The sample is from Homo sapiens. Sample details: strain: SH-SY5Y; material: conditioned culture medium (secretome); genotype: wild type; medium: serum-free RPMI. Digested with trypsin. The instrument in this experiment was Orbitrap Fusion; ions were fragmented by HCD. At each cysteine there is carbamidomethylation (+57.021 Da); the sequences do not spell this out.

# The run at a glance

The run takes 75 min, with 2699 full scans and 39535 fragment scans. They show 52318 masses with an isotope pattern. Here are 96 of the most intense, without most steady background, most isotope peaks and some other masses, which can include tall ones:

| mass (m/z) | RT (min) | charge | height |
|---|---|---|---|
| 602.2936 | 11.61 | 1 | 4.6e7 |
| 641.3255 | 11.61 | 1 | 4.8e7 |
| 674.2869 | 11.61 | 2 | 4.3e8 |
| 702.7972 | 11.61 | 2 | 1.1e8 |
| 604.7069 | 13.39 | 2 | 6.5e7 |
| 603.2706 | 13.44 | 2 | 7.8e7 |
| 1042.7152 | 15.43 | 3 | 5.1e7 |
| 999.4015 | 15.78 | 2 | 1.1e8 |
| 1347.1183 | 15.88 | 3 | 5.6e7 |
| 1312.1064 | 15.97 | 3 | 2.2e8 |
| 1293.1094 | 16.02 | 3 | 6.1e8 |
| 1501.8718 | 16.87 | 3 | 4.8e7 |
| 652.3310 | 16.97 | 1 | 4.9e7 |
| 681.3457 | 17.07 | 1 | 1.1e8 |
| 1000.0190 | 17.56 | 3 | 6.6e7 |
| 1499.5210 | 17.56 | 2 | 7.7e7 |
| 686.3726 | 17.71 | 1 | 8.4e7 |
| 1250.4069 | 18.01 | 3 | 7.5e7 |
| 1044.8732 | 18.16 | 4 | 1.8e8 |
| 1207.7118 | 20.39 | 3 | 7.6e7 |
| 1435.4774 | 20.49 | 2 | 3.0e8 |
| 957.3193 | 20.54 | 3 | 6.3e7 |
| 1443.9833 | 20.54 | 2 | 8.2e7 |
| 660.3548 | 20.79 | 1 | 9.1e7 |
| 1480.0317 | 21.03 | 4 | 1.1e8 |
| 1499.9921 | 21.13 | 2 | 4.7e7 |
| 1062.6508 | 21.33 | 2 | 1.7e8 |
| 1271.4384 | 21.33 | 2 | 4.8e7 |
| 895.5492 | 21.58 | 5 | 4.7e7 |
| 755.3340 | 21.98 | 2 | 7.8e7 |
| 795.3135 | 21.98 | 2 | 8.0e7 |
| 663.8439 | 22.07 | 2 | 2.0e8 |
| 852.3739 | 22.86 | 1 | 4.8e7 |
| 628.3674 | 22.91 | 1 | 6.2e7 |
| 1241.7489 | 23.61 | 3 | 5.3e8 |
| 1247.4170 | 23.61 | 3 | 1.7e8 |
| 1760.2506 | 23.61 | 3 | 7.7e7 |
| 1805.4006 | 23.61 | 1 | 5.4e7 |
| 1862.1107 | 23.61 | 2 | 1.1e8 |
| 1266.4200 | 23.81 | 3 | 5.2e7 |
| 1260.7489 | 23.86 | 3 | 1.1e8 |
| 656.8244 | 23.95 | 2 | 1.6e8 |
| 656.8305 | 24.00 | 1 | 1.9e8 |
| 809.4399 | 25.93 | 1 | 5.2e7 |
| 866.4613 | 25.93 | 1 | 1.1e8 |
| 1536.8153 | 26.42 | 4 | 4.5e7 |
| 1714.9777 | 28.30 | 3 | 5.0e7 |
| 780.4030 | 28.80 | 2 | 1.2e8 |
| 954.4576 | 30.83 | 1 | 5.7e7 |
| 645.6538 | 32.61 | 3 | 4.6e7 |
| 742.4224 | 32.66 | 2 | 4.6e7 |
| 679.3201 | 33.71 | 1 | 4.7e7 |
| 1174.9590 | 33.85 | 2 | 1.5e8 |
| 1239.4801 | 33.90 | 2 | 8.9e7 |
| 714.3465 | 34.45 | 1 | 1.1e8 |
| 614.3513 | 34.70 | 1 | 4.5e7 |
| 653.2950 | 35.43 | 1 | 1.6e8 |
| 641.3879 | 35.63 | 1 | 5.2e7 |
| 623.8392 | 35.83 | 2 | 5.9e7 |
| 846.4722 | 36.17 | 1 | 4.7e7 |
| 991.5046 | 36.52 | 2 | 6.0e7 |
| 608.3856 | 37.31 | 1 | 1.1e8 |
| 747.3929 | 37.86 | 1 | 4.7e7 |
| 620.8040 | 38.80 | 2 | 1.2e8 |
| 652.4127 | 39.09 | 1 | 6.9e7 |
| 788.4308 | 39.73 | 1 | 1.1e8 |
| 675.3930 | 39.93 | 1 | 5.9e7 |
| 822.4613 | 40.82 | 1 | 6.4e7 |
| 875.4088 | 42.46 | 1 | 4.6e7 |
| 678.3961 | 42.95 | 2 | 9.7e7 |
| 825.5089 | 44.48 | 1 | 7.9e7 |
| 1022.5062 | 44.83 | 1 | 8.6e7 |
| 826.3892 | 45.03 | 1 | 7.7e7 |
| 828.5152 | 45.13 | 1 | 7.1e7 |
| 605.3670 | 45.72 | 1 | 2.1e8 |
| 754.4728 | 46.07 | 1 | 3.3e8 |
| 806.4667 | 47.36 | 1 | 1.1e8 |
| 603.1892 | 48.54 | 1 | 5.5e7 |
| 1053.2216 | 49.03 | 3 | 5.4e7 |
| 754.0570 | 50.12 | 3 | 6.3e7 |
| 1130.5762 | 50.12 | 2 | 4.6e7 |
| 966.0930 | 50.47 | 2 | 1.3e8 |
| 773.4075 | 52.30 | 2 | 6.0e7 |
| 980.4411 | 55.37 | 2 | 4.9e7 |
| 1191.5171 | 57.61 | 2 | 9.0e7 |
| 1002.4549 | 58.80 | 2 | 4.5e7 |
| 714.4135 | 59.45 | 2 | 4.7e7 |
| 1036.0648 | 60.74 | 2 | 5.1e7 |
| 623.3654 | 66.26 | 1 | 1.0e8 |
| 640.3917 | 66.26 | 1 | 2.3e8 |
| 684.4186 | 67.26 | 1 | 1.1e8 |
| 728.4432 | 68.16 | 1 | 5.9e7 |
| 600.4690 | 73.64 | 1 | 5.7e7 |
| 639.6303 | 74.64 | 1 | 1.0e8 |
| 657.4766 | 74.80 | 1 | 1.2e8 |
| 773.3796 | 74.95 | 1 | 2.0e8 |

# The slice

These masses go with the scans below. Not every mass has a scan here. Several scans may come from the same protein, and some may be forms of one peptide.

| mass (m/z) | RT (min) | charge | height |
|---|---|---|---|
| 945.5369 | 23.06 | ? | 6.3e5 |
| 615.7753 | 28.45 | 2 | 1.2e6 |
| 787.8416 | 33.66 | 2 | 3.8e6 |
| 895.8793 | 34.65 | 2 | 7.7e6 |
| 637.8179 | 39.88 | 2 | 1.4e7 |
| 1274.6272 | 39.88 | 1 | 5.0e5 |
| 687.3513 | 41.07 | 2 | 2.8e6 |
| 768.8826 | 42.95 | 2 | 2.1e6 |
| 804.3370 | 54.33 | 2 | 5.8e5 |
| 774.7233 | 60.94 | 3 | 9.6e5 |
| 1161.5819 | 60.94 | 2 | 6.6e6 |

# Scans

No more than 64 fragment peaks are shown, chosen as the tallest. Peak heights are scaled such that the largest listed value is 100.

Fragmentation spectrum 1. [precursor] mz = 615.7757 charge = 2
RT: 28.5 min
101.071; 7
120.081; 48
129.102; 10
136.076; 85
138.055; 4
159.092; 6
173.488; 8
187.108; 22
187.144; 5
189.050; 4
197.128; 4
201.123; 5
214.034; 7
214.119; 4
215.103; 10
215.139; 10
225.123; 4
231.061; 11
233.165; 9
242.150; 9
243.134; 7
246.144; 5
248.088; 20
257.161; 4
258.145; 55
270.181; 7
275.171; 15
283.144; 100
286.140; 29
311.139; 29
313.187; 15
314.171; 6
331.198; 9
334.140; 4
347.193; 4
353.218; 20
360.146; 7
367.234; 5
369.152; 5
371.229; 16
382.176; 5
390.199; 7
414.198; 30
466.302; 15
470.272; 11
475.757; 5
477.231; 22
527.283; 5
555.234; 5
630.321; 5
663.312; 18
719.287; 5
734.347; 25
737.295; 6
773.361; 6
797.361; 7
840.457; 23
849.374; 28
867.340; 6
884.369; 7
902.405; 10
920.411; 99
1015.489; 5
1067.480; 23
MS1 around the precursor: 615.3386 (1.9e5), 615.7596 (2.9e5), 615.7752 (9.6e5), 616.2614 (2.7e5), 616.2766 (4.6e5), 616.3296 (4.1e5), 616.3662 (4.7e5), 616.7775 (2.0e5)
Likeliest peptide: YFADAWSDQK (prob. 99%)
Labelled peaks: 101.071 imm Q; 120.081 imm F; 129.102 y1-H2O; 136.076 imm Y; 159.092 imm W; 257.161 y2-H2O; 258.145 y2-NH3; 275.171 y2; 283.144 a2; 311.139 b2; 334.140 int(FAD); 382.176 b3; 390.199 y3; 477.231 y4; 663.312 y5; 734.347 y6; 849.374 y7; 902.405 y8-H2O; 920.411 y8; 1067.480 y9

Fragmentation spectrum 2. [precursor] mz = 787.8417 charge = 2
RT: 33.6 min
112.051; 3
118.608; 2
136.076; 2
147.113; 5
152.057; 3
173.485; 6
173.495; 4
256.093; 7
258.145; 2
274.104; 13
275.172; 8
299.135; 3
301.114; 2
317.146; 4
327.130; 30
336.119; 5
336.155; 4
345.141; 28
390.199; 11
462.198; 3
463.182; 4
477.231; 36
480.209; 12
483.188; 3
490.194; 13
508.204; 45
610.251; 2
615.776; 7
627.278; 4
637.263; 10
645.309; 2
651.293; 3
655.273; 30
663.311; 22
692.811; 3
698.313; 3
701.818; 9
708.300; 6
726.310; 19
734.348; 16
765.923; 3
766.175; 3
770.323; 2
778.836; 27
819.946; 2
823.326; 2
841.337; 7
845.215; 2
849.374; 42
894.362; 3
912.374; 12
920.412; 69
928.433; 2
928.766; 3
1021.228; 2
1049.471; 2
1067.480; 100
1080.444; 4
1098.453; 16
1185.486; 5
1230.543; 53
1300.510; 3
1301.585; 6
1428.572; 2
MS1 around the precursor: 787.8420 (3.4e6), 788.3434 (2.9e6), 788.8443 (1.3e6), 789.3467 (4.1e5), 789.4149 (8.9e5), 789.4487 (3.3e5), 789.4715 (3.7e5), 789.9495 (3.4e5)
Compared with scan 1, the neutral mass is about 344.13 Da heavier. Shared peaks include scan 1's y2, y3, y4, y5, y6, y7, y8 and y9. Shifted by that mass: scan 1's b2 to 655.273 (b6 here), b3 to 726.310 (b7 here).
Likeliest peptide: GDTAYFADAWSDQK (prob. 99%)
Labelled peaks: 136.076 imm Y; 147.113 y1; 256.093 b3-H2O; 258.145 y2-NH3; 274.104 b3; 275.172 y2; 317.146 a4; 327.130 b4-H2O; 336.155 int(TAY); 345.141 b4; 390.199 y3; 477.231 y4; 480.209 a5; 490.194 b5-H2O; 508.204 b5; 615.776 y10++; 627.278 a6; 637.263 b6-H2O; 651.293 y11++; 655.273 b6; 663.311 y5; 692.811 y12-H2O++; 698.313 a7; 701.818 y12++; 708.300 b7-H2O; 726.310 b7; 734.348 y6; 778.836 prec-H2O++; 823.326 b8-H2O; 841.337 b8; 849.374 y7; 894.362 b9-H2O; 912.374 b9; 920.412 y8; 1049.471 y9-H2O; 1067.480 y9; 1080.444 b10-H2O; 1098.453 b10; 1185.486 b11; 1230.543 y10; 1300.510 b12; 1301.585 y11; 1428.572 b13

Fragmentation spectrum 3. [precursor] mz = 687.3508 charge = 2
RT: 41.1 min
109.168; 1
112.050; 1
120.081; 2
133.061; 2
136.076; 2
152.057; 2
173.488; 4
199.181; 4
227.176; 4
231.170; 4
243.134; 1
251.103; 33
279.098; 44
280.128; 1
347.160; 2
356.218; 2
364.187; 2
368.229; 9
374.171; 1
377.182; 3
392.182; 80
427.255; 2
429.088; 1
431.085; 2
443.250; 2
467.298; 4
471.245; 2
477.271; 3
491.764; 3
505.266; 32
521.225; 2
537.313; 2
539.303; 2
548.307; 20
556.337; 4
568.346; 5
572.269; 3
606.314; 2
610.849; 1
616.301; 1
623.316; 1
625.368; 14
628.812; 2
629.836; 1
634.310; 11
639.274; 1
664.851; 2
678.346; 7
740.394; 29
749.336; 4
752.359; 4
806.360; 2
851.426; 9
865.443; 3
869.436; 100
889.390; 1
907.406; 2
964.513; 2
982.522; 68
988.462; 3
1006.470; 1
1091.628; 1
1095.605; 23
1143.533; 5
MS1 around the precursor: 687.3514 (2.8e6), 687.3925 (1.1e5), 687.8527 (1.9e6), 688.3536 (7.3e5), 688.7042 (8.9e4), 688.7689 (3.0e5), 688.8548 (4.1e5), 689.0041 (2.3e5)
Likeliest peptide: DYLIEDGTVHLV (prob. 99%)
Labelled peaks: 136.076 imm Y; 199.181 int(LI-CO); 227.176 int(LI); 231.170 y2; 243.134 int(IE); 251.103 a2; 279.098 b2; 356.218 int(LIE); 364.187 a3; 368.229 y3; 374.171 b3-H2O; 392.182 b3; 467.298 y4; 471.245 int(LIED); 477.271 a4; 491.764 y9++; 505.266 b4; 539.303 y10-H2O++; 548.307 y10++; 568.346 y5; 572.269 b10++; 606.314 a5; 616.301 b5-H2O; 625.368 y6; 628.812 b11++; 629.836 y11++; 634.310 b5; 678.346 prec-H2O++; 740.394 y7; 749.336 b6; 806.360 b7; 851.426 y8-H2O; 869.436 y8; 889.390 b8-H2O; 907.406 b8; 964.513 y9-H2O; 982.522 y9; 988.462 b9-H2O; 1006.470 b9; 1095.605 y10; 1143.533 b10

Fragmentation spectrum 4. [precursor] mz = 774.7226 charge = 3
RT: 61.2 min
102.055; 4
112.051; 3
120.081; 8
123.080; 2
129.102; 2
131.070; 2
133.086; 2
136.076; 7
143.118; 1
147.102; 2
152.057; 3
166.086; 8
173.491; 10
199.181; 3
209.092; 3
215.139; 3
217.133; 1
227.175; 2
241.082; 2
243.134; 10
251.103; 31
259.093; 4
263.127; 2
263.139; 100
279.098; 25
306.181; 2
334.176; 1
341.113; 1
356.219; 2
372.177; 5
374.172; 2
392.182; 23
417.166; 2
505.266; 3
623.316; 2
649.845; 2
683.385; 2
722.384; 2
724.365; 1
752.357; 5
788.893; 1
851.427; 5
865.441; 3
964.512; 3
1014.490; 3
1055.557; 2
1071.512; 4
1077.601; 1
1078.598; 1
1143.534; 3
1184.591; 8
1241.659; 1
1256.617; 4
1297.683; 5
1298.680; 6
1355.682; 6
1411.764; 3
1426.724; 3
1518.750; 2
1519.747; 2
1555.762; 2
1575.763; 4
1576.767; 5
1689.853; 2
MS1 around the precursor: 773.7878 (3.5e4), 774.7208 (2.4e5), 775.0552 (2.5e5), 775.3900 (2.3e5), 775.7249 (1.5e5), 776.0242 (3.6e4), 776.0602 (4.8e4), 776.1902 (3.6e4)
Against scan 3, this peptide measures about 948.46 Da heavier. The peaks in common include scan 3's b2, b3, b4 and b10.
Likeliest peptide: DYLIEDGTVHLVYGILEEPF (prob. 99%)
Labelled peaks: 102.055 imm E; 120.081 imm F; 136.076 imm Y; 166.086 y1; 199.181 int(LI-CO); 215.139 int(IE-CO); 227.175 int(LI); 241.082 int(EE-H2O); 243.134 int(IE); 251.103 a2; 259.093 int(EE); 263.139 y2; 279.098 b2; 334.176 int(YGI); 356.219 int(LIE); 372.177 int(LEE); 374.172 b3-H2O; 392.182 b3; 505.266 b4; 649.845 y11-H2O++; 1143.534 b10; 1256.617 b11; 1298.680 y11-H2O; 1355.682 b12; 1518.750 b13; 1519.747 b13 iso1; 1575.763 b14; 1576.767 b14 iso1

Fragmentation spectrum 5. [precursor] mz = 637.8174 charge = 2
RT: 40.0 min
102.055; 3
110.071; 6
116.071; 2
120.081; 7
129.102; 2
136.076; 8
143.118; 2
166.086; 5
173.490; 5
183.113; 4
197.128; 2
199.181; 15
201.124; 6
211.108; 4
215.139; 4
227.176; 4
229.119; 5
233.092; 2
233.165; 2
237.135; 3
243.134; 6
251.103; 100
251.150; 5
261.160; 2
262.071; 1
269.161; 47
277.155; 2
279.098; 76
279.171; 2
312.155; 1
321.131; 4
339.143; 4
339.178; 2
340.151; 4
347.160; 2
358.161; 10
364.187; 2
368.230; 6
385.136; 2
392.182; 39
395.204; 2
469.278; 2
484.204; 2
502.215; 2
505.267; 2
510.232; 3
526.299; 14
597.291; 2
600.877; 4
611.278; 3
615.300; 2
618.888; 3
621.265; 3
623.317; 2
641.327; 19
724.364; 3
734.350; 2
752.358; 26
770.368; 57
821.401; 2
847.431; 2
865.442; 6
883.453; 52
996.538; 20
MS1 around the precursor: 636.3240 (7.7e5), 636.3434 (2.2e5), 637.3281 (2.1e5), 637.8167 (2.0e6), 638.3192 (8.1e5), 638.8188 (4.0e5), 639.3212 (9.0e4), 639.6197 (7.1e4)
Relative to scan 3, this peptide measures about 99.07 Da lighter. Shared peaks include that scan's b2, b3 and b4. Shifted by that mass: that scan's y3 to 269.161 (y2 here), y4 to 368.230 (y3 here), y5 to 469.278 (y4 here), y6 to 526.299 (y5 here), y7 to 641.327 (y6 here).
Likeliest peptide: DYLIEDGTVHL (prob. 99%)
Labelled peaks: 102.055 imm E; 110.071 imm H; 136.076 imm Y; 183.113 int(TV-H2O); 199.181 int(LI-CO); 201.124 int(TV); 215.139 int(IE-CO); 227.176 int(LI); 237.135 int(VH); 243.134 int(IE); 251.103 a2; 251.150 y2-H2O; 269.161 y2; 277.155 int(YL); 279.098 b2; 340.151 int(IED-H2O); 358.161 int(IED); 364.187 a3; 368.230 y3; 392.182 b3; 395.204 int(GTVH); 469.278 y4; 505.267 b4; 526.299 y5; 623.317 y6-H2O; 641.327 y6; 752.358 y7-H2O; 770.368 y7; 865.442 y8-H2O; 883.453 y8; 996.538 y9

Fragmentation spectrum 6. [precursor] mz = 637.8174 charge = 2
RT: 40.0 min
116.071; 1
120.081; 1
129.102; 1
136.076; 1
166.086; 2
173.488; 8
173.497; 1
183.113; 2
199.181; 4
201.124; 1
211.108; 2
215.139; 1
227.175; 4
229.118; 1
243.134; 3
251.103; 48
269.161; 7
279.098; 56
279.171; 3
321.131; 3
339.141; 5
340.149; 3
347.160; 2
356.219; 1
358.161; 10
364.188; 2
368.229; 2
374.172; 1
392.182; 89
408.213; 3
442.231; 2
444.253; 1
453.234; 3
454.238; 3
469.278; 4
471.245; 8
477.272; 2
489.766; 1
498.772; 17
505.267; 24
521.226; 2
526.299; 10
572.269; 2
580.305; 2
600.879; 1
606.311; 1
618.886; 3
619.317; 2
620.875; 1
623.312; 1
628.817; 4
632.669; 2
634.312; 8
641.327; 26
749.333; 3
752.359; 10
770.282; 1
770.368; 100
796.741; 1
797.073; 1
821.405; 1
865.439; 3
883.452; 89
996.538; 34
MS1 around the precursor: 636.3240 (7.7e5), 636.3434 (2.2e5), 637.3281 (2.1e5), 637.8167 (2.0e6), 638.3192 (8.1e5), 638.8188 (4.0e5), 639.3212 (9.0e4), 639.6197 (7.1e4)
Same precursor as scan 5 and at about the same time. Recurring here: that scan's y2, y3, y4, y5, y6, y7, y8 and y9.
Likeliest peptide: DYLIEDGTVHL (prob. 99%)
Labelled peaks: 136.076 imm Y; 183.113 int(TV-H2O); 199.181 int(LI-CO); 201.124 int(TV); 215.139 int(IE-CO); 227.175 int(LI); 243.134 int(IE); 251.103 a2; 269.161 y2; 279.098 b2; 340.149 int(IED-H2O); 356.219 int(LIE); 358.161 int(IED); 364.188 a3; 368.229 y3; 374.172 b3-H2O; 392.182 b3; 442.231 y8++; 469.278 y4; 471.245 int(LIED); 477.272 a4; 489.766 y9-H2O++; 498.772 y9++; 505.267 b4; 526.299 y5; 572.269 b10++; 580.305 y10++; 606.311 a5; 623.312 y6-H2O; 628.817 prec-H2O++; 634.312 b5; 641.327 y6; 749.333 b6; 752.359 y7-H2O; 770.368 y7; 865.439 y8-H2O; 883.452 y8; 996.538 y9

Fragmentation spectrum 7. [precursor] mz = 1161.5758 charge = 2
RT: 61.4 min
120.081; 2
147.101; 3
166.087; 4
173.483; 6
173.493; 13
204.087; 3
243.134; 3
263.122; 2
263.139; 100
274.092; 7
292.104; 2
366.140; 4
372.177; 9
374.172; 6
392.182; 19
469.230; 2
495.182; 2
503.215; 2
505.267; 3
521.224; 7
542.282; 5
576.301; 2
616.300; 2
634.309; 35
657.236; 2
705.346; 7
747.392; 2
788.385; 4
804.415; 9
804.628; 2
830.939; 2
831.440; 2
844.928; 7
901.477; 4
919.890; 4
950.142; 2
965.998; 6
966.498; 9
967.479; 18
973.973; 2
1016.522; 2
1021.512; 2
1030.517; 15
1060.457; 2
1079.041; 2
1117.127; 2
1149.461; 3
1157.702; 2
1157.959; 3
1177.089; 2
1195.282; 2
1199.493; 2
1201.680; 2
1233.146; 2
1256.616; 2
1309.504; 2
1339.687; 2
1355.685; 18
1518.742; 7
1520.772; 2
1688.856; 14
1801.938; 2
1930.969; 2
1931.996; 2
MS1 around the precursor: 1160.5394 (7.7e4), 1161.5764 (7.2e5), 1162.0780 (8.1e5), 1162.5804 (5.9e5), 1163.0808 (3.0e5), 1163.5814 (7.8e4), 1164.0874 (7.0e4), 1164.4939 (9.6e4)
The same neutral mass as scan 4, at another charge and at about the same time. Recurring here: that scan's b3, b4, b11, b12, b13, y1 and y2.
Likeliest peptide: DYLIEDGTVHLVYGILEEPF (prob. 99%)
Labelled peaks: 120.081 imm F; 166.087 y1; 243.134 int(IE); 263.139 y2; 372.177 int(LEE); 374.172 b3-H2O; 392.182 b3; 469.230 int(LEEP); 503.215 y4-H2O; 505.267 b4; 521.224 y4; 616.300 b5-H2O; 634.309 b5; 747.392 y6; 788.385 b14++; 804.415 y7; 844.928 b15++; 901.477 b16++; 965.998 b17++; 966.498 b17++ iso1; 967.479 y8; 1021.512 b18-H2O++; 1030.517 b18++; 1079.041 b19++; 1256.616 b11; 1355.685 b12; 1518.742 b13; 1688.856 b15; 1801.938 b16; 1930.969 b17

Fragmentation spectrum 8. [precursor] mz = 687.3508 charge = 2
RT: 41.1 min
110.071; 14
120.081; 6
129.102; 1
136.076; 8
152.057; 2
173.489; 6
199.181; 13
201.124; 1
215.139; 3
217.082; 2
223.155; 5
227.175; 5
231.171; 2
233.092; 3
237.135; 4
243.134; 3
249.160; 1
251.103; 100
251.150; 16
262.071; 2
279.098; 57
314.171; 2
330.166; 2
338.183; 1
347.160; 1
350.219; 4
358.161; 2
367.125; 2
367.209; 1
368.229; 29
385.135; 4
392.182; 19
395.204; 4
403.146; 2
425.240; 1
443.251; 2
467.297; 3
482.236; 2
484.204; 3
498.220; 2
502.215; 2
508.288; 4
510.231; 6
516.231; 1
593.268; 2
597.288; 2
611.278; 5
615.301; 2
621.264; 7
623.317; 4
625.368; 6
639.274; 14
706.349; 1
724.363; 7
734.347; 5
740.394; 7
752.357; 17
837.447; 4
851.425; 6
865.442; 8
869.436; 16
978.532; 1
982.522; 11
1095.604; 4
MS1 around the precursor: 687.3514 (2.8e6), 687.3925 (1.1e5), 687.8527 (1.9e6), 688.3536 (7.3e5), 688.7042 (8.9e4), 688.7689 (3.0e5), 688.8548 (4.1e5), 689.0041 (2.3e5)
Same precursor as scan 3 and at about the same time. Recurring here: that scan's y2, y3, y4, y6, y7, y8, y9 and y10.
Likeliest peptide: DYLIEDGTVHLV (prob. 99%)
Labelled peaks: 110.071 imm H; 136.076 imm Y; 199.181 int(LI-CO); 201.124 int(TV); 215.139 int(IE-CO); 223.155 int(HL-CO); 227.175 int(LI); 231.171 y2; 237.135 int(VH); 243.134 int(IE); 251.103 a2; 251.150 int(HL); 279.098 b2; 338.183 int(TVH); 350.219 y3-H2O; 358.161 int(IED); 368.229 y3; 392.182 b3; 395.204 int(GTVH); 403.146 int(EDGT); 467.297 y4; 625.368 y6; 740.394 y7; 851.425 y8-H2O; 869.436 y8; 982.522 y9; 1095.604 y10

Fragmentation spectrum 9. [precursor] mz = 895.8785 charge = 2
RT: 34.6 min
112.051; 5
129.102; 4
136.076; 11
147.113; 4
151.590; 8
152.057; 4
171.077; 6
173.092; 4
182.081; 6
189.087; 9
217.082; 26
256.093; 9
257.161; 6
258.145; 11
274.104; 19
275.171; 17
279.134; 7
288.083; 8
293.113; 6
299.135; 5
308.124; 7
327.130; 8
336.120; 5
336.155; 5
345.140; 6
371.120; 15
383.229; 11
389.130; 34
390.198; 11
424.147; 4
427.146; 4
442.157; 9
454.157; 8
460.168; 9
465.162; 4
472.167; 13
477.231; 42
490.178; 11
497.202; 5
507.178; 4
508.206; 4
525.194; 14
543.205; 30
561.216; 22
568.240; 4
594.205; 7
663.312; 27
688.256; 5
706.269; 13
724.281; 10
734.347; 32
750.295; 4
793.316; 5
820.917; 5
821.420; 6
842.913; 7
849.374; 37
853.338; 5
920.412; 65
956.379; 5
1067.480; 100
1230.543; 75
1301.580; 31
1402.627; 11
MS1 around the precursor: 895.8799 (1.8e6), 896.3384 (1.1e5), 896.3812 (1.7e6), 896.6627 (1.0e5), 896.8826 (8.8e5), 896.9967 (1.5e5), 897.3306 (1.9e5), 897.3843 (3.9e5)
Against scan 2, this peptide measures about 216.07 Da heavier. Shared peaks include that scan's y4, y5, y6, y7, y8, y9, y10 and y11. Moved by the same mass: that scan's b3 to 490.178 (b5 here), b4 to 561.216 (b6 here), b5 to 724.281 (b7 here).
Likeliest peptide: TDGDTAYFADAWSDQK (prob. 99%)
Labelled peaks: 129.102 y1-H2O; 136.076 imm Y; 147.113 y1; 173.092 int(TA); 189.087 a2; 217.082 b2; 256.093 b3-H2O; 257.161 y2-H2O; 258.145 y2-NH3; 274.104 b3; 275.171 y2; 288.083 int(DGD); 336.155 int(TAY); 345.140 int(GDTA); 371.120 b4-H2O; 389.130 b4; 390.198 y3; 472.167 b5-H2O; 477.231 y4; 490.178 b5; 497.202 int(YFAD); 543.205 b6-H2O; 561.216 b6; 663.312 y5; 706.269 b7-H2O; 724.281 b7; 734.347 y6; 849.374 y7; 853.338 b8-H2O; 920.412 y8; 1067.480 y9; 1230.543 y10; 1301.580 y11; 1402.627 y12

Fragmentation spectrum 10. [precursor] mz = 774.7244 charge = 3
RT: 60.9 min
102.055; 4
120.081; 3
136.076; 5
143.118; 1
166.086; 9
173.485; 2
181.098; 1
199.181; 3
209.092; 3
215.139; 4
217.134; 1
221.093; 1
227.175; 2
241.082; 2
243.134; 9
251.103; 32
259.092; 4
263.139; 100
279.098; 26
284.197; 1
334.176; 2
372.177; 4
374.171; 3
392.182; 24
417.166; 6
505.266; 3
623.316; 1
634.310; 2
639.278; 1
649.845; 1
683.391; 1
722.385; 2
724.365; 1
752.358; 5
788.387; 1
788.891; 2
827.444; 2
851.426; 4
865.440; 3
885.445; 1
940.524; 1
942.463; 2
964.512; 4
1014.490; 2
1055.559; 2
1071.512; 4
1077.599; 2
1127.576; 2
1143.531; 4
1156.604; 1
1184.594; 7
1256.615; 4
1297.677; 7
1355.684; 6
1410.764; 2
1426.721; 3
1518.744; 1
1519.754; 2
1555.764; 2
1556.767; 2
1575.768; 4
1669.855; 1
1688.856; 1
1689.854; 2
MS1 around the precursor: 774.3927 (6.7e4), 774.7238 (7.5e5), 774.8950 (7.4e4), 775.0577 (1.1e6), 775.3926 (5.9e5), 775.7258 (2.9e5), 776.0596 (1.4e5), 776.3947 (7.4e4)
Same precursor as scan 4 and at about the same time. Shared peaks include scan 4's b4, b10, b11, b12, b13, b14, y1 and y2.
Likeliest peptide: DYLIEDGTVHLVYGILEEPF (prob. 99%)
Labelled peaks: 102.055 imm E; 120.081 imm F; 136.076 imm Y; 166.086 y1; 199.181 int(LI-CO); 215.139 int(IE-CO); 221.093 int(YG); 227.175 int(LI); 241.082 int(EE-H2O); 243.134 int(IE); 251.103 a2; 259.092 int(EE); 263.139 y2; 279.098 b2; 284.197 int(GIL); 334.176 int(YGI); 372.177 int(LEE); 374.171 b3-H2O; 392.182 b3; 505.266 b4; 634.310 b5; 649.845 y11-H2O++; 788.387 b14++; 788.891 b14++ iso1; 1143.531 b10; 1256.615 b11; 1355.684 b12; 1518.744 b13; 1519.754 b13 iso1; 1575.768 b14; 1688.856 b15; 1689.854 b15 iso1

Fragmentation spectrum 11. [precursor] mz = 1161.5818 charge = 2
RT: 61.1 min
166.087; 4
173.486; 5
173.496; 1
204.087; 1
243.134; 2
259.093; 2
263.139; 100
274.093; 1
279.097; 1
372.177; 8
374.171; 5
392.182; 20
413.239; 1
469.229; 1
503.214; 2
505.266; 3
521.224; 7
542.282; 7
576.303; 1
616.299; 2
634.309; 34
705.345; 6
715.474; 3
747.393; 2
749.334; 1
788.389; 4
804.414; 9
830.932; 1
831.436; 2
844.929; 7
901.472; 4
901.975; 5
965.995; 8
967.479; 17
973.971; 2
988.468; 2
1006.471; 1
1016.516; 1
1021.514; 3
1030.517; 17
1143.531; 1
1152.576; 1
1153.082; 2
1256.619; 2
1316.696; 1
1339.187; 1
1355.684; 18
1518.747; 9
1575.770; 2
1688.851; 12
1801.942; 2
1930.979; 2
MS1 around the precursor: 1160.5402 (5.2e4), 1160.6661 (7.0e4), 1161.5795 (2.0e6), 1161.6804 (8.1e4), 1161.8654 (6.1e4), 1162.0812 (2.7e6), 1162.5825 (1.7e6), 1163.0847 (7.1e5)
The same neutral mass as scan 10, in a different charge state and at about the same time. Recurring here: scan 10's b11, b12, b13, b14, b14++, b15, y1 and y2.
Likeliest peptide: DYLIEDGTVHLVYGILEEPF (prob. 99%)
Labelled peaks: 166.087 y1; 243.134 int(IE); 259.093 int(EE); 263.139 y2; 279.097 b2; 372.177 int(LEE); 374.171 b3-H2O; 392.182 b3; 413.239 int(GILE); 469.229 int(LEEP); 503.214 y4-H2O; 505.266 b4; 521.224 y4; 616.299 b5-H2O; 634.309 b5; 747.393 y6; 749.334 b6; 788.389 b14++; 804.414 y7; 844.929 b15++; 901.472 b16++; 901.975 b16++ iso1; 965.995 b17++; 967.479 y8; 988.468 b9-H2O; 1006.471 b9; 1021.514 b18-H2O++; 1030.517 b18++; 1143.531 b10; 1152.576 prec-H2O++; 1153.082 prec-H2O++ iso1; 1256.619 b11; 1316.696 y11; 1355.684 b12; 1518.747 b13; 1575.770 b14; 1688.851 b15; 1801.942 b16; 1930.979 b17

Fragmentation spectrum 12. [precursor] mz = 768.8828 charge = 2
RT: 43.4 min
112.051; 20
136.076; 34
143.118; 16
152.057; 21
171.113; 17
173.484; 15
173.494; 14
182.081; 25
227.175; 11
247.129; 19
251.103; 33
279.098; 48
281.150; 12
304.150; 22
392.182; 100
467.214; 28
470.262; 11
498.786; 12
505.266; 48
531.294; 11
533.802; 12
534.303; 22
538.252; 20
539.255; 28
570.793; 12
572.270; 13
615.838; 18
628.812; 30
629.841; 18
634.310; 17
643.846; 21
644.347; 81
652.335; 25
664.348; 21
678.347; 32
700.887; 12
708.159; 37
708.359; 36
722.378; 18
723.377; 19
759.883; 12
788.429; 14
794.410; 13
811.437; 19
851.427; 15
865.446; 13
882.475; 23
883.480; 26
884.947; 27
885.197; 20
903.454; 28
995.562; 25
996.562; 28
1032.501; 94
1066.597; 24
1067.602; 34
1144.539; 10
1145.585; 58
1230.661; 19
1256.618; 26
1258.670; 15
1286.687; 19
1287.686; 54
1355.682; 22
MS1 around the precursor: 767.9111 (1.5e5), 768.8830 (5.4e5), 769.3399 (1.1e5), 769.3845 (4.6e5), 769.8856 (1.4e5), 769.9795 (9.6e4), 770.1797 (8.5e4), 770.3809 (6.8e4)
Against scan 3, the neutral mass is about 163.06 Da heavier. The peaks in common include scan 3's b2, b3, b4, b5, b10++ and b11++. Moved by the same mass: that scan's y3 to 531.294 (y4 here), y6 to 788.429 (y7 here), y7 to 903.454 (y8 here), y8 to 1032.501 (y9 here), y9 to 1145.585 (y10 here).
Likeliest peptide: DYLIEDGTVHLVY (prob. 99%)
Labelled peaks: 136.076 imm Y; 182.081 y1; 227.175 int(LI); 251.103 a2; 279.098 b2; 281.150 y2; 392.182 b3; 505.266 b4; 531.294 y4; 572.270 b10++; 628.812 b11++; 629.841 y11++; 634.310 b5; 678.347 b12++; 759.883 prec-H2O++; 788.429 y7; 903.454 y8; 1032.501 y9; 1145.585 y10; 1256.618 b11; 1258.670 y11; 1355.682 b12

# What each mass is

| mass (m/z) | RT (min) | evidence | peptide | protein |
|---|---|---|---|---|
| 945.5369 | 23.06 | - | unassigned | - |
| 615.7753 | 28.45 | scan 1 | YFADAWSDQK | DBH |
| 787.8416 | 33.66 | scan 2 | GDTAYFADAWSDQK | DBH |
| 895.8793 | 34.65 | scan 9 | TDGDTAYFADAWSDQK | DBH |
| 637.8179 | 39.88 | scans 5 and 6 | DYLIEDGTVHL | DBH |
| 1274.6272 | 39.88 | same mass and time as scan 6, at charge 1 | DYLIEDGTVHL | DBH |
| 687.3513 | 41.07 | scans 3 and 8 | DYLIEDGTVHLV | DBH |
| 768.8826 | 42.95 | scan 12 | DYLIEDGTVHLVY | DBH |
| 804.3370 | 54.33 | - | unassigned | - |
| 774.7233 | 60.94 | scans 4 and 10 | DYLIEDGTVHLVYGILEEPF | DBH |
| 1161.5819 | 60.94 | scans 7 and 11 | DYLIEDGTVHLVYGILEEPF | DBH |

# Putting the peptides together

- Scans 1, 2, 3, 4, 5, 6, 7, 8, 9, 10, 11 and 12: 7 peptides of Dopamine beta-hydroxylase (DBH, P09172). These scans cover residues 105-120 and 158-177 of its 617 residues.